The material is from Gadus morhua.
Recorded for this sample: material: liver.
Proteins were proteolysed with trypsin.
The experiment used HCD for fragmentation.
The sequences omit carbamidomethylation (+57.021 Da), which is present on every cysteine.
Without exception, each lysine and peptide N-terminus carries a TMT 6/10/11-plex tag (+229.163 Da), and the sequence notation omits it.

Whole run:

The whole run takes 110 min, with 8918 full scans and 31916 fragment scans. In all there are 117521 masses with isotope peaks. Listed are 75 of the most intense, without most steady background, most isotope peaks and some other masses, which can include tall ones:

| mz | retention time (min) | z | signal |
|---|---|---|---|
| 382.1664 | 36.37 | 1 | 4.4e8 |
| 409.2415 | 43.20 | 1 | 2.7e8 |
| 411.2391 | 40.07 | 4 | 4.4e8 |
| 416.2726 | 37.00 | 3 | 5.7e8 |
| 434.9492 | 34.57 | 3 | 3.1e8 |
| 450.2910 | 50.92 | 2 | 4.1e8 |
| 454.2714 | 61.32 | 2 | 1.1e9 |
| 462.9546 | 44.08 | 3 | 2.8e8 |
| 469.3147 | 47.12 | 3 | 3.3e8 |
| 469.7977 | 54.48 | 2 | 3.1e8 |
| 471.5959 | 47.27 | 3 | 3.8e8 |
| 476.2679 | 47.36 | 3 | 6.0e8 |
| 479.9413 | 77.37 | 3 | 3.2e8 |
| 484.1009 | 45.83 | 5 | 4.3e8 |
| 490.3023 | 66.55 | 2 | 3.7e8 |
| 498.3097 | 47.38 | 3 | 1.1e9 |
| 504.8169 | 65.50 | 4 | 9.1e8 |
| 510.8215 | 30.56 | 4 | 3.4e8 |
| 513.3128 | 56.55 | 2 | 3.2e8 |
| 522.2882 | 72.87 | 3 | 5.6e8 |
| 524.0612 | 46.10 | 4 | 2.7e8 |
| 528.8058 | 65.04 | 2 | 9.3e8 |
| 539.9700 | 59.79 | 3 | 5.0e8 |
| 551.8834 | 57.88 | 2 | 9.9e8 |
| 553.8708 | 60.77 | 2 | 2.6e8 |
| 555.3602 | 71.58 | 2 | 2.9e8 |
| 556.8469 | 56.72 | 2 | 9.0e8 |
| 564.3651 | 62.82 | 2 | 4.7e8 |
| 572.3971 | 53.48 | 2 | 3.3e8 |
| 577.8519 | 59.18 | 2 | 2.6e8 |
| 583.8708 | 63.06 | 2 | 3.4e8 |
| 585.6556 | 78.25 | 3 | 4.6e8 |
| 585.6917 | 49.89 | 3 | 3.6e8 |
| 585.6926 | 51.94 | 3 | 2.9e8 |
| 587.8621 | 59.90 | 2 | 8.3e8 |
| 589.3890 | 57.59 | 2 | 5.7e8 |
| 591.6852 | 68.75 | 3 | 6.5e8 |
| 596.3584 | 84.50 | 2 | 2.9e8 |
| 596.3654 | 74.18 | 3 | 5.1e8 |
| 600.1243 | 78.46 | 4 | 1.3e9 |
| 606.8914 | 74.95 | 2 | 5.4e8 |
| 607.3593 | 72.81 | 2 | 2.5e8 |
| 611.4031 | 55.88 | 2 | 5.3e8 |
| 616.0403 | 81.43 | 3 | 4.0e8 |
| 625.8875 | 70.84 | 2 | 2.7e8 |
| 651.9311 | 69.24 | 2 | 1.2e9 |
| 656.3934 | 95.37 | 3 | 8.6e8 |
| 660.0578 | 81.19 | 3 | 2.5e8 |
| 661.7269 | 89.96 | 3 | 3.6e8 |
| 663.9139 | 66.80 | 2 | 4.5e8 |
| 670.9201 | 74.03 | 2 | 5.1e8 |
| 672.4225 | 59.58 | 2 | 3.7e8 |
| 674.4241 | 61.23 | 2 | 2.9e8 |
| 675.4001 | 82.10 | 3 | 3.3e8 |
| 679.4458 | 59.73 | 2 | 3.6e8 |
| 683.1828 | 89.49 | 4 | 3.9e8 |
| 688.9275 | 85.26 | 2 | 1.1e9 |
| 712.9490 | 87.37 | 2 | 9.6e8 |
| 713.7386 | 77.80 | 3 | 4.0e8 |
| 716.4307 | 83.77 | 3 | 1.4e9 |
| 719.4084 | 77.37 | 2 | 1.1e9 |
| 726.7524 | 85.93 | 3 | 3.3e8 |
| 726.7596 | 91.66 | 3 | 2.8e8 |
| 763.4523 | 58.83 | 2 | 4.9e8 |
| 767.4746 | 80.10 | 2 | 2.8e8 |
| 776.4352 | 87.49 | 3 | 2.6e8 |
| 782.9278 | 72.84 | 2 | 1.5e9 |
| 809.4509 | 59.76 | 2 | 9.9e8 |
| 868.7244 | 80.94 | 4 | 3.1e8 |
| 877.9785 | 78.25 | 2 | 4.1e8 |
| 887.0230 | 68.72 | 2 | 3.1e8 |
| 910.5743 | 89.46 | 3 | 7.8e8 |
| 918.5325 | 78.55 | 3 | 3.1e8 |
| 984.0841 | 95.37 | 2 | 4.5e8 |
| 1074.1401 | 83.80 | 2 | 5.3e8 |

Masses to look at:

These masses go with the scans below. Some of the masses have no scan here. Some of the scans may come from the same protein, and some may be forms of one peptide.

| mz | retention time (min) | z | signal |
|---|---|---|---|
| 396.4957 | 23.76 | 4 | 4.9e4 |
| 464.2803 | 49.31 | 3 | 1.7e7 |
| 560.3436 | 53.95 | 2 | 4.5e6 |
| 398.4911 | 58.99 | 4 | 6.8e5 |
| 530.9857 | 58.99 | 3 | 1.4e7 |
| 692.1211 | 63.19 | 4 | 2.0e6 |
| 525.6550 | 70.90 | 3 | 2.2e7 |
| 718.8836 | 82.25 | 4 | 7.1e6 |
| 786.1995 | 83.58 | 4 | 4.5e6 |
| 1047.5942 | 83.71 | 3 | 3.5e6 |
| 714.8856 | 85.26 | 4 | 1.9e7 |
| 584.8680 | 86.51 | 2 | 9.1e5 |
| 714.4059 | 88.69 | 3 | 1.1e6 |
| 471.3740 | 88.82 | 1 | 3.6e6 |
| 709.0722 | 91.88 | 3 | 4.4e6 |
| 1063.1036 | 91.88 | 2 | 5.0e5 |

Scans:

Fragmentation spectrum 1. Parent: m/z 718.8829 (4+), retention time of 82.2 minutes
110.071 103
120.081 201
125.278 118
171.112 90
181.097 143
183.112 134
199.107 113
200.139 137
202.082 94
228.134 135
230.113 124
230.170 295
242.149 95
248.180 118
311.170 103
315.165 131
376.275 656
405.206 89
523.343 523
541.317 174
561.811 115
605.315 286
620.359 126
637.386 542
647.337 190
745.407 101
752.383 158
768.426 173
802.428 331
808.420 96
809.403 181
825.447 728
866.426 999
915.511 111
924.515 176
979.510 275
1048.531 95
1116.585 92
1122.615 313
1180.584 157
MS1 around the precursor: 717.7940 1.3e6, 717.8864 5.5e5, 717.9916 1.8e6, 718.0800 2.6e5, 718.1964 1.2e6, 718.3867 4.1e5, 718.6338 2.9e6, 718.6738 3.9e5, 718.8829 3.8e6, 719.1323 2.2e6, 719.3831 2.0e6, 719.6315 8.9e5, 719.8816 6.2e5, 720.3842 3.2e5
Labelled peaks: 120.081 -> Imm-F, 171.112 -> int GL, 181.097 -> int PT-H2O, 199.107 -> int PT, 200.139 -> int NL-CO, 202.082 -> int SN, 228.134 -> int NL, 230.113 -> int TQ, 230.170 -> intact tag, 242.149 -> int LQ, 315.165 -> int LSN, 376.275 -> y1, 523.343 -> y2, 541.317 -> b3-CH4SO, 561.811 -> y8++, 605.315 -> b3, 620.359 -> y3-NH3, 637.386 -> y3, 745.407 -> b5-CH4SO, 752.383 -> b4, 768.426 -> y4, 802.428 -> b6-CH4SO, 808.420 -> y5-NH3, 809.403 -> b5, 825.447 -> y5, 866.426 -> b6, 915.511 -> b7-CH4SO, 924.515 -> y6, 979.510 -> b7, 1048.531 -> b8-H2O, 1116.585 -> b9-CH4SO, 1122.615 -> y8, 1180.584 -> b9
Suggested sequence: M[Oxidation]LDFGGLSNLQVTQPTVGMNFK at M+1
Estimated probability: 0.90
Source protein: Small ribosomal subunit protein eS17 (A0A8C5F661)

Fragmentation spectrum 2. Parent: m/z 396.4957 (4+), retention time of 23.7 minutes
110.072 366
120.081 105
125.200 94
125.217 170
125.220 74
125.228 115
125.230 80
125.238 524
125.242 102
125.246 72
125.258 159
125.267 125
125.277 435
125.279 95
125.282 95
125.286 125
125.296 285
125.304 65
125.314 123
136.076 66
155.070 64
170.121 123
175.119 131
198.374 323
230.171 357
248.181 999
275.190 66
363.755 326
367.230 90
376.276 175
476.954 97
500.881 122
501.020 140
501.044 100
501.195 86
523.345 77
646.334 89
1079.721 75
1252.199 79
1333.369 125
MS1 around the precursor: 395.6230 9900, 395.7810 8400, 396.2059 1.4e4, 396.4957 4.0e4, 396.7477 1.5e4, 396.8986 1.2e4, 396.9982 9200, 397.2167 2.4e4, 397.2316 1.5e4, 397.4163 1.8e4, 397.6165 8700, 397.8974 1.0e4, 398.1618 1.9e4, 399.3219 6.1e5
Labelled peaks: 175.119 -> y1, 230.171 -> intact tag, 363.755 -> b2-NH3++, 646.334 -> y5
Suggested sequence: KRPPPCLTR
Estimated probability: 0.40
Alternatives: something else (0.60)
Source protein: Endothelin-1 receptor (EDNRA, A0A8C5BIL5), if the peptide is right

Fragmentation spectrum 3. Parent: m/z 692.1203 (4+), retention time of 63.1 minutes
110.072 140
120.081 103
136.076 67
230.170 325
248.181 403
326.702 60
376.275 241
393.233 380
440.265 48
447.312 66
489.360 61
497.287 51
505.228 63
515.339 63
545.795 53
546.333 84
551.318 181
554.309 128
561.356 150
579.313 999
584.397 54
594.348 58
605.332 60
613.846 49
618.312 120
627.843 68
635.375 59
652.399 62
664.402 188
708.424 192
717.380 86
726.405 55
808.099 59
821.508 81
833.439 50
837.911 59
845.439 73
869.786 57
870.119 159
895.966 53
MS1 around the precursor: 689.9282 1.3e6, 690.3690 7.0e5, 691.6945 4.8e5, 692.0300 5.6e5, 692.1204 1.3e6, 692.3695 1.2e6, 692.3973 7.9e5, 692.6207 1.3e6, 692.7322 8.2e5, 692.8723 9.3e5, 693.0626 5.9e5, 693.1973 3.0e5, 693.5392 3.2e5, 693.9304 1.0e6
Labelled peaks: 120.081 -> Imm-F, 230.170 -> intact tag, 376.275 -> y1, 489.360 -> y2, 505.228 -> b2, 546.333 -> y7++, 618.312 -> b3, 717.380 -> b4, 837.911 -> b12++, 845.439 -> b5, 895.966 -> y13-NH3++
Suggested sequence: DCIVQLCTSRPDRPMAFLK
Estimated probability: 0.90
Source protein: cAMP-dependent protein kinase type I-alpha regulatory subunit (PRKAR1A, A0A8C5ASN1)
Looks chimeric with: AITHLNNNFLFGQK (3+), giving 515.339 -> b3, 561.356 -> y3, 652.399 -> b4, 708.424 -> y4, 821.508 -> y5

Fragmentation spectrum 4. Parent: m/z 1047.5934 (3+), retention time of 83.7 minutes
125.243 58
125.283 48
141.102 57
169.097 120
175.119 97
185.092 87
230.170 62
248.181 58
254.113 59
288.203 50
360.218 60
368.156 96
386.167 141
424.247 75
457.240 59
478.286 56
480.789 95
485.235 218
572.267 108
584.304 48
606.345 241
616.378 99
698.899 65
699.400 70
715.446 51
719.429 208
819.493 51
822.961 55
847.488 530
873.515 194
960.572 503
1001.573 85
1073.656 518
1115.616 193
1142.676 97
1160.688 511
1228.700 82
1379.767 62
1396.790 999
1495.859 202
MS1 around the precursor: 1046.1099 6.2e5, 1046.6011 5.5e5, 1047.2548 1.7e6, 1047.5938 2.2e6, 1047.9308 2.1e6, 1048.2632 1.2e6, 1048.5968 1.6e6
Labelled peaks: 141.102 -> int PA-CO, 169.097 -> int PA, 175.119 -> y1, 185.092 -> int SP, 230.170 -> intact tag, 288.203 -> y2, 386.167 -> int PSSN, 478.286 -> b2, 485.235 -> int PSSNV, 584.304 -> int PSSNVV, 606.345 -> b3, 616.378 -> y5, 698.899 -> y13++, 699.400 -> y13++ isotope, 715.446 -> y6, 719.429 -> b4, 819.493 -> a5, 847.488 -> b5, 873.515 -> y8, 960.572 -> b6, 1001.573 -> y9, 1073.656 -> b7, 1115.616 -> y10, 1142.676 -> b8-H2O, 1160.688 -> b8, 1228.700 -> y11, 1379.767 -> y13-NH3, 1396.790 -> y13, 1495.859 -> y14
Suggested sequence: TFQLQLLSPSSNVVPALNQGTVTQVIR at M+1
Estimated probability: 0.98
Source protein: AP-1 complex subunit gamma (AP1G1, A0A8C5CGT4)

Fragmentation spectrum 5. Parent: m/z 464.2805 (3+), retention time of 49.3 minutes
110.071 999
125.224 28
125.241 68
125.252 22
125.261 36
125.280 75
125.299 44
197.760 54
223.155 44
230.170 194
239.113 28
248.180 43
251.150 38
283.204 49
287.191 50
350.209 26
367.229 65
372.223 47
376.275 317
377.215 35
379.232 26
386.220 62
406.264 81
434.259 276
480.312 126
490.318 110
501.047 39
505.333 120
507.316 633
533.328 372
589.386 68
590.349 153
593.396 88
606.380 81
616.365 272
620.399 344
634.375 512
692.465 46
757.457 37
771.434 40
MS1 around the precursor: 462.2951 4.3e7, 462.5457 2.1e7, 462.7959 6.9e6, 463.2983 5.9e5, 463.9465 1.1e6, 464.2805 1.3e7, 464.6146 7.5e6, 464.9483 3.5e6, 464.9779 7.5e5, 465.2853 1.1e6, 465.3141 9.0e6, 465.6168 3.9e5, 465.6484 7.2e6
Labelled peaks: 110.071 -> Imm-H, 223.155 -> int HL-CO, 230.170 -> intact tag, 239.113 -> int TH, 251.150 -> int HL, 287.191 -> b1, 376.275 -> y1, 377.215 -> b5-H2O++, 379.232 -> y4++, 386.220 -> b5++, 406.264 -> a2, 434.259 -> b2, 505.333 -> a3, 507.316 -> y2, 533.328 -> b3, 606.380 -> a4, 616.365 -> b4-H2O, 620.399 -> y3, 634.375 -> b4, 757.457 -> y4, 771.434 -> b5
Suggested sequence: GFVTHLMK
Estimated probability: 0.99
Source protein: Small ribosomal subunit protein eS17 (A0A8C5F661)

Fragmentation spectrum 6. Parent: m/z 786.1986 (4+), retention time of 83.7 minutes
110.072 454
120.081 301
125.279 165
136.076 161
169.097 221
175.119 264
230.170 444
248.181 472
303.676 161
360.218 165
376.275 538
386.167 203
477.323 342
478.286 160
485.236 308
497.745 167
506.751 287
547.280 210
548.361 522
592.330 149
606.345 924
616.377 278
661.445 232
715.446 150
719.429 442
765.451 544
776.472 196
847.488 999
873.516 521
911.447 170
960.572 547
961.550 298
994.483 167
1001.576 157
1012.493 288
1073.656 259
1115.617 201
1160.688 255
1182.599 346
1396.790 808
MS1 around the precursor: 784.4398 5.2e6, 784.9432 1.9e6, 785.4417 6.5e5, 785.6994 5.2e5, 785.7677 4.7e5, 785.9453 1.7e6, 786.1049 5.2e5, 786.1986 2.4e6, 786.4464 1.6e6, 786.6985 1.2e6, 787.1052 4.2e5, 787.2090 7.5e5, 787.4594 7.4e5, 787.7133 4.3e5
Labelled peaks: 120.081 -> Imm-F, 169.097 -> int PA, 175.119 -> y1, 230.170 -> intact tag, 386.167 -> int PSSN, 478.286 -> b2, 485.236 -> int PSSNV, 606.345 -> b3, 616.377 -> y5, 715.446 -> y6, 719.429 -> b4, 847.488 -> b5, 873.516 -> y8, 960.572 -> b6, 1001.576 -> y9, 1073.656 -> b7, 1115.617 -> y10, 1160.688 -> b8, 1396.790 -> y13
Suggested sequence: TFQLQLLSPSSNVVPALNQGTVTQVIR at M+2
Estimated probability: 0.95
Source protein: AP-1 complex subunit gamma (AP1G1, A0A8C5CGT4)

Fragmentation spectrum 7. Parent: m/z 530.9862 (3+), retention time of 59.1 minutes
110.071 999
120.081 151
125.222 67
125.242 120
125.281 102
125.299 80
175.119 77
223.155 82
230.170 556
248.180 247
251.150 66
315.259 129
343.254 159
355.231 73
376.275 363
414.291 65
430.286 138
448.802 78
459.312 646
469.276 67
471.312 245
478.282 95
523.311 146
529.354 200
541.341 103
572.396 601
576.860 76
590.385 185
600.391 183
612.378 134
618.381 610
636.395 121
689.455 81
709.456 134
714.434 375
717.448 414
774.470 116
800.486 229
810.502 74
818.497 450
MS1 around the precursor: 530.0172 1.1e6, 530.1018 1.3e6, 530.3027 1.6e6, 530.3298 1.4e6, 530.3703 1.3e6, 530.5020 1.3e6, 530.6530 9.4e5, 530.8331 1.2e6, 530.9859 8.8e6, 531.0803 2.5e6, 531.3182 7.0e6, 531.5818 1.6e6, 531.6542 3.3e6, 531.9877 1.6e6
Labelled peaks: 110.071 -> Imm-H, 120.081 -> Imm-F, 223.155 -> int HL-CO, 230.170 -> intact tag, 251.150 -> int HL, 315.259 -> a1, 343.254 -> b1, 376.275 -> y1, 414.291 -> b2, 459.312 -> y2-CH4SO, 469.276 -> b7-H2O++, 471.312 -> b3, 478.282 -> b7++, 523.311 -> y2, 572.396 -> y3-CH4SO, 590.385 -> a4, 618.381 -> b4, 636.395 -> y3, 689.455 -> a5, 709.456 -> y4-CH4SO, 717.448 -> b5, 800.486 -> b6-H2O, 810.502 -> y5-CH4SO, 818.497 -> b6
Suggested sequence: IAGFVTHLM[Oxidation]K
Estimated probability: 0.99
Source protein: Small ribosomal subunit protein eS17 (A0A8C5F661)

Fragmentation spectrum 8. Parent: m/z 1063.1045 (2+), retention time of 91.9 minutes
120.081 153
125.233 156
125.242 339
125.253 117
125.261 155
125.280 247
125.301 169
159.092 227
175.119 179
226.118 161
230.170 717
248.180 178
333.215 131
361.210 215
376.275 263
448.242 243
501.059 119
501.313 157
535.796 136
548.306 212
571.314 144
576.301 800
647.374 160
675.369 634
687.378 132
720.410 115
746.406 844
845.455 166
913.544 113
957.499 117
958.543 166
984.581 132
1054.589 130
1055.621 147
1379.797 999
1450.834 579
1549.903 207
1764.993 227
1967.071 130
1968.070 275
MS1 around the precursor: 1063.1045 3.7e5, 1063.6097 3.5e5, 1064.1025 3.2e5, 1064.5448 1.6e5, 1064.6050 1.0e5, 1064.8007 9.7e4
Labelled peaks: 175.119 -> y1, 230.170 -> intact tag, 333.215 -> a1, 361.210 -> b1, 448.242 -> b2, 501.313 -> y5, 548.306 -> a3, 576.301 -> b3, 647.374 -> a4, 675.369 -> b4, 687.378 -> y7, 746.406 -> b5, 913.544 -> y9, 957.499 -> b7, 984.581 -> y10, 1054.589 -> precursor-NH3++, 1055.621 -> y11, 1379.797 -> y14, 1450.834 -> y15, 1549.903 -> y16, 1764.993 -> y18
Suggested sequence: MSQVAPNLAALIGEVVGAR
Estimated probability: 0.99
Source protein: Nucleolar protein 56 (nop56, A0A8C5BZN1)

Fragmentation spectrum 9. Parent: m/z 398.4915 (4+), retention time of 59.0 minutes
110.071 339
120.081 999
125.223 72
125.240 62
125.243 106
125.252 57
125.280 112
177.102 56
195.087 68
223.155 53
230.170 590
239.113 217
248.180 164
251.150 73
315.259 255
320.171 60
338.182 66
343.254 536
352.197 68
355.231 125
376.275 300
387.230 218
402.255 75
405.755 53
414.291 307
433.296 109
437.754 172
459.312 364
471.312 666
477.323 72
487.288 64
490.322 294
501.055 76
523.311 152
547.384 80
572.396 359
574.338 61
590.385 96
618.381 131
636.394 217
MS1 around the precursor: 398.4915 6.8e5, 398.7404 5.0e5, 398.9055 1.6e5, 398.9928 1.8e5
The same neutral mass as scan 7, in a different charge state and at about the same time. Shared peaks include that scan's b1, b2, b3, b4, y1, y2 and y3.
Labelled peaks: 110.071 -> Imm-H, 120.081 -> Imm-F, 223.155 -> int HL-CO, 230.170 -> intact tag, 239.113 -> int TH, 251.150 -> int HL, 315.259 -> a1, 320.171 -> int VTH-H2O, 338.182 -> int VTH, 343.254 -> b1, 352.197 -> int THL, 355.231 -> y4-CH4SO++, 376.275 -> y1, 387.230 -> y4++, 405.755 -> y5-CH4SO++, 414.291 -> b2, 437.754 -> y5++, 459.312 -> y2-CH4SO, 471.312 -> b3, 487.288 -> y6++, 523.311 -> y2, 572.396 -> y3-CH4SO, 590.385 -> a4, 618.381 -> b4, 636.394 -> y3
Suggested sequence: IAGFVTHLM[Oxidation]K
Estimated probability: 0.99
Source protein: Small ribosomal subunit protein eS17 (A0A8C5F661)

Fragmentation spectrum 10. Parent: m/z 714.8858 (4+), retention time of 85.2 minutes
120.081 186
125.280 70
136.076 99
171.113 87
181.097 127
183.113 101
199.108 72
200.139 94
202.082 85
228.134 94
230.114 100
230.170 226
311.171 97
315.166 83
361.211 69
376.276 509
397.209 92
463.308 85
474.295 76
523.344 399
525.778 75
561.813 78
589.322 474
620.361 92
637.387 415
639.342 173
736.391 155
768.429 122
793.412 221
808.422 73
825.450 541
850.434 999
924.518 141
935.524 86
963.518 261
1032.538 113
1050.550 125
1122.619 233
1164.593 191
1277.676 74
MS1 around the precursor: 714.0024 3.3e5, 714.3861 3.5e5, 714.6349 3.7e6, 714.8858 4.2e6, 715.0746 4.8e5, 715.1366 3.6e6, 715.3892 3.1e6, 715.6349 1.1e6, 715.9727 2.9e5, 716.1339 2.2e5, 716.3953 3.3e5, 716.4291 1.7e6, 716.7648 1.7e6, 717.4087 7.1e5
Labelled peaks: 120.081 -> Imm-F, 171.113 -> int GL, 181.097 -> int PT-H2O, 199.108 -> int PT, 200.139 -> int NL-CO, 202.082 -> int SN, 228.134 -> int NL, 230.114 -> int TQ, 230.170 -> intact tag, 315.166 -> int LSN, 361.211 -> b1, 376.276 -> y1, 474.295 -> b2, 523.344 -> y2, 561.813 -> y8++, 589.322 -> b3, 620.361 -> y3-NH3, 637.387 -> y3, 736.391 -> b4, 768.429 -> y4, 793.412 -> b5, 808.422 -> y5-NH3, 825.450 -> y5, 850.434 -> b6, 924.518 -> y6, 935.524 -> a7, 963.518 -> b7, 1032.538 -> b8-H2O, 1050.550 -> b8, 1122.619 -> y8, 1164.593 -> b9, 1277.676 -> b10
Suggested sequence: MLDFGGLSNLQVTQPTVGMNFK at M+1
Estimated probability: 0.99
Source protein: Small ribosomal subunit protein eS17 (A0A8C5F661)

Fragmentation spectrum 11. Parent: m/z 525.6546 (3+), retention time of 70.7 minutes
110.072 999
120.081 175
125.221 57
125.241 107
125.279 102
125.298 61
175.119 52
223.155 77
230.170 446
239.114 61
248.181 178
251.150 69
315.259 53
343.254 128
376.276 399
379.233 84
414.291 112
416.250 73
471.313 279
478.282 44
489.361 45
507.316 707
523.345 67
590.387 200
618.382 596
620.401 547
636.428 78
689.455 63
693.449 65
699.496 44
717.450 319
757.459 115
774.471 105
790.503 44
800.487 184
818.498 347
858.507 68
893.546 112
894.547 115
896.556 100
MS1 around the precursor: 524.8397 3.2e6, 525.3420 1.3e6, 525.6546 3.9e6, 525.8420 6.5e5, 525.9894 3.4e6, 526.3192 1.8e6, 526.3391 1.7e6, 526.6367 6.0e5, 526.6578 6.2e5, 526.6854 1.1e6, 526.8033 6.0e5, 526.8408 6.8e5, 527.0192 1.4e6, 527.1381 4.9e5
Compared with scan 7, the neutral mass is about 15.99 Da lighter. Recurring here: scan 7's b1, b2, b3, b4, b5, b6, b7++ and y1. Shifted by that mass: that scan's y2 to 507.316, y3 to 620.401.
Labelled peaks: 110.072 -> Imm-H, 120.081 -> Imm-F, 223.155 -> int HL-CO, 230.170 -> intact tag, 239.114 -> int TH, 251.150 -> int HL, 315.259 -> a1, 343.254 -> b1, 376.276 -> y1, 379.233 -> y4++, 414.291 -> b2, 471.313 -> b3, 478.282 -> b7++, 507.316 -> y2, 590.387 -> a4, 618.382 -> b4, 620.401 -> y3, 689.455 -> a5, 717.450 -> b5, 757.459 -> y4, 790.503 -> a6, 800.487 -> b6-H2O, 818.498 -> b6, 858.507 -> y5
Suggested sequence: IAGFVTHLMK
Estimated probability: 0.99
Source protein: Small ribosomal subunit protein eS17 (A0A8C5F661)

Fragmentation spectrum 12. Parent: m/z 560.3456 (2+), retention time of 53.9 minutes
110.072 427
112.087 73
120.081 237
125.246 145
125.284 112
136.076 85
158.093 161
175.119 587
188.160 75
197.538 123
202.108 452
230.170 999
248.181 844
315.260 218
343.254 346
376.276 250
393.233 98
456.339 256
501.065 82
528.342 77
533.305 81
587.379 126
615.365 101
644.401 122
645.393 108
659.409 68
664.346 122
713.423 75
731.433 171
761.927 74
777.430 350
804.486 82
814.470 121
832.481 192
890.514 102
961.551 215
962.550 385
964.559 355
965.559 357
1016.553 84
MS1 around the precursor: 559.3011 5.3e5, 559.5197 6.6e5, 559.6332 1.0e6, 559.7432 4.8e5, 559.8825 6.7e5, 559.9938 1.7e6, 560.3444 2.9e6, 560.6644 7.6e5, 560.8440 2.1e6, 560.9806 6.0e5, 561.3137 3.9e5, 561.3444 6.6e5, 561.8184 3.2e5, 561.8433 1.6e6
Labelled peaks: 112.087 -> Imm-R-NH3, 158.093 -> y1-NH3, 175.119 -> y1, 230.170 -> intact tag, 315.260 -> a1, 343.254 -> b1, 456.339 -> b2, 533.305 -> y5, 587.379 -> b3, 644.401 -> b4, 664.346 -> y6, 713.423 -> b5-H2O, 731.433 -> b5, 777.430 -> y7, 804.486 -> a6, 814.470 -> b6-H2O, 832.481 -> b6
Suggested sequence: ILMGSTLR
Estimated probability: 0.90
Source protein: cAMP-dependent protein kinase type I-alpha regulatory subunit (PRKAR1A, A0A8C5ASN1)

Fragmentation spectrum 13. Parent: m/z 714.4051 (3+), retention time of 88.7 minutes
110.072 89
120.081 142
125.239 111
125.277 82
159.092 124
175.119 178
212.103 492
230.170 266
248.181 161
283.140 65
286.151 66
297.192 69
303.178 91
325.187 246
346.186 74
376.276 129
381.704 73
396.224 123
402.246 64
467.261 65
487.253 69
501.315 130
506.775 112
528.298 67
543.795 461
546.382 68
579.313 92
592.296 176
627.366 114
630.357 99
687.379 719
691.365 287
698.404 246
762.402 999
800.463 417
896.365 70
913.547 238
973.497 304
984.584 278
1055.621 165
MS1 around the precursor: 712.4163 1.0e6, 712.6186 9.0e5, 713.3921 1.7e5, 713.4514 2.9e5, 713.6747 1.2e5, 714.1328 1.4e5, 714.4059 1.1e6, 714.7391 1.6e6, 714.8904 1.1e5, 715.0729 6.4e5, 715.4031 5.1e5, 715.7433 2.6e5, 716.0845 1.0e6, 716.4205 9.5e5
Against scan 8, this peptide measures about 16.00 Da heavier. Recurring here: that scan's y1, y5, y7, y9, y10 and y11. Moved by the same mass: scan 8's b3 to 592.296, b4 to 691.365, b5 to 762.402, b7 to 973.497.
Labelled peaks: 175.119 -> y1, 212.103 -> int PN, 230.170 -> intact tag, 283.140 -> int APN, 286.151 -> y3-NH3, 303.178 -> y3, 325.187 -> int PNL, 396.224 -> int QVAP, 402.246 -> y4, 467.261 -> int PNLAA, 501.315 -> y5, 528.298 -> b3-CH4SO, 592.296 -> b3, 627.366 -> b4-CH4SO, 630.357 -> y6, 687.379 -> y7, 691.365 -> b4, 698.404 -> b5-CH4SO, 762.402 -> b5, 800.463 -> y8, 913.547 -> y9, 973.497 -> b7, 984.584 -> y10, 1055.621 -> y11
Suggested sequence: M[Oxidation]SQVAPNLAALIGEVVGAR
Estimated probability: 0.99
Source protein: Nucleolar protein 56 (nop56, A0A8C5BZN1)

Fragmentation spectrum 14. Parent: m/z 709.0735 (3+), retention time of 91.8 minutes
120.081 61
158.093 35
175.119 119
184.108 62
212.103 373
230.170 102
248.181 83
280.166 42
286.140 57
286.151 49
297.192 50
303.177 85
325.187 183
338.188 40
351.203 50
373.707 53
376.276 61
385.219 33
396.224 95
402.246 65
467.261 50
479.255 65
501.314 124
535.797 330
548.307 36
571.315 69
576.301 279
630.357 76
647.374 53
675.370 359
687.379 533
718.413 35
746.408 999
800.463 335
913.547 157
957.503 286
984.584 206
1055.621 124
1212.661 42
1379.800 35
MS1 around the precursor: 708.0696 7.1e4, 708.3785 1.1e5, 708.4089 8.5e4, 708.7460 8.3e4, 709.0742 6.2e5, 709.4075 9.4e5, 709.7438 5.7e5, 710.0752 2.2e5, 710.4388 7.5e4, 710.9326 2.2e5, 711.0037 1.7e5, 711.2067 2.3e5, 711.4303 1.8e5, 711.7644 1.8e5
Same neutral mass as scan 8, at another charge and at about the same time. Recurring here: that scan's b7, y1, y5, y7, y9, y10, y11 and y14.
Labelled peaks: 158.093 -> y1-NH3, 175.119 -> y1, 184.108 -> int PN-CO, 212.103 -> int PN, 230.170 -> intact tag, 286.140 -> int GEV, 286.151 -> y3-NH3, 303.177 -> y3, 325.187 -> int PNL, 385.219 -> y4-NH3, 396.224 -> int QVAP, 402.246 -> y4, 467.261 -> int PNLAA, 501.314 -> y5, 548.307 -> a3, 576.301 -> b3, 630.357 -> y6, 647.374 -> a4, 675.370 -> b4, 687.379 -> y7, 718.413 -> a5, 746.408 -> b5, 800.463 -> y8, 913.547 -> y9, 957.503 -> b7, 984.584 -> y10, 1055.621 -> y11, 1212.661 -> b10, 1379.800 -> y14
Suggested sequence: MSQVAPNLAALIGEVVGAR
Estimated probability: 0.99
Source protein: Nucleolar protein 56 (nop56, A0A8C5BZN1)

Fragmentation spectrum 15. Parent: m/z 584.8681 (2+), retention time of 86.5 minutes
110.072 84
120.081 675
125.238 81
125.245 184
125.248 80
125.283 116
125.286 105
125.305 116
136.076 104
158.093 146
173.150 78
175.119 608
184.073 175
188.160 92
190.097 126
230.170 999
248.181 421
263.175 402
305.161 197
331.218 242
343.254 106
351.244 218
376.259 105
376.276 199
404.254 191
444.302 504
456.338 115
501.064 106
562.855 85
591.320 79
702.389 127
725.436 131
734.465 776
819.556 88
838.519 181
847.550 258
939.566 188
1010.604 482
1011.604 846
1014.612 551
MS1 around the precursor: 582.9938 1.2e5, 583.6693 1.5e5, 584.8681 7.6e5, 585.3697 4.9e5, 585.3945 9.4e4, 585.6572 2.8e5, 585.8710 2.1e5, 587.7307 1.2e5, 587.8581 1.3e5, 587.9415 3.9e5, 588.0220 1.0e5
Labelled peaks: 158.093 -> y1-NH3, 175.119 -> y1, 230.170 -> intact tag, 331.218 -> b1, 444.302 -> b2, 725.436 -> b5, 838.519 -> b6
Suggested sequence: TLPSPLRR
Estimated probability: 0.45
Alternatives: LGLPDLRR (0.05); something else (0.50)
Source protein: cGMP-dependent protein kinase (prkg2, A0A8C5C2G1), if the peptide is right

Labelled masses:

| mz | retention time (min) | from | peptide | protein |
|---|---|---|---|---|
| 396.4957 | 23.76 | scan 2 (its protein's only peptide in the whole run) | KRPPPCLTR (only a guess) | EDNRA, if the peptide is right (rests on one peptide) |
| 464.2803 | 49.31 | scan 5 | GFVTHLMK | Small ribosomal subunit protein eS17 (A0A8C5F661) |
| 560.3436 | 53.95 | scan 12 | ILMGSTLR | PRKAR1A |
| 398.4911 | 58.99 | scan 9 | IAGFVTHLM[Oxidation]K | Small ribosomal subunit protein eS17 (A0A8C5F661) |
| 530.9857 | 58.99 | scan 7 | IAGFVTHLM[Oxidation]K | Small ribosomal subunit protein eS17 (A0A8C5F661) |
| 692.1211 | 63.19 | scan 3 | DCIVQLCTSRPDRPMAFLK | PRKAR1A |
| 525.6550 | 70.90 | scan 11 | IAGFVTHLMK | Small ribosomal subunit protein eS17 (A0A8C5F661) |
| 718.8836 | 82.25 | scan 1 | M[Oxidation]LDFGGLSNLQVTQPTVGMNFK at M+1 | Small ribosomal subunit protein eS17 (A0A8C5F661) |
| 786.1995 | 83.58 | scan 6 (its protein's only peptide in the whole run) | TFQLQLLSPSSNVVPALNQGTVTQVIR at M+2 | AP1G1 (rests on one peptide) |
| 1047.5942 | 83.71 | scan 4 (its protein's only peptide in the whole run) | TFQLQLLSPSSNVVPALNQGTVTQVIR at M+1 | AP1G1 (rests on one peptide) |
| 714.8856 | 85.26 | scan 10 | MLDFGGLSNLQVTQPTVGMNFK at M+1 | Small ribosomal subunit protein eS17 (A0A8C5F661) |
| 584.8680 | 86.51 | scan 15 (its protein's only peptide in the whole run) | TLPSPLRR (only a guess) | prkg2, if the peptide is right (rests on one peptide) |
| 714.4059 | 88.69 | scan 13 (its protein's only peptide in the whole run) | M[Oxidation]SQVAPNLAALIGEVVGAR | nop56 (rests on one peptide) |
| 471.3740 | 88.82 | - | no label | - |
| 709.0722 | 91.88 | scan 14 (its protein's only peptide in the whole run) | MSQVAPNLAALIGEVVGAR | nop56 (rests on one peptide) |
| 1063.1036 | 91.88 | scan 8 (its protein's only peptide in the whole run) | MSQVAPNLAALIGEVVGAR | nop56 (rests on one peptide) |

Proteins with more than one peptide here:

- Scans 1, 5, 7, 9, 10 and 11: 3 peptides of Small ribosomal subunit protein eS17 (A0A8C5F661). These scans cover residues 37-46 and 95-116 of its 121 residues.
- Scans 3 and 12: 2 peptides of cAMP-dependent protein kinase type I-alpha regulatory subunit (PRKAR1A, A0A8C5ASN1). These scans cover residues 32-50 and 233-240 of its 584 residues.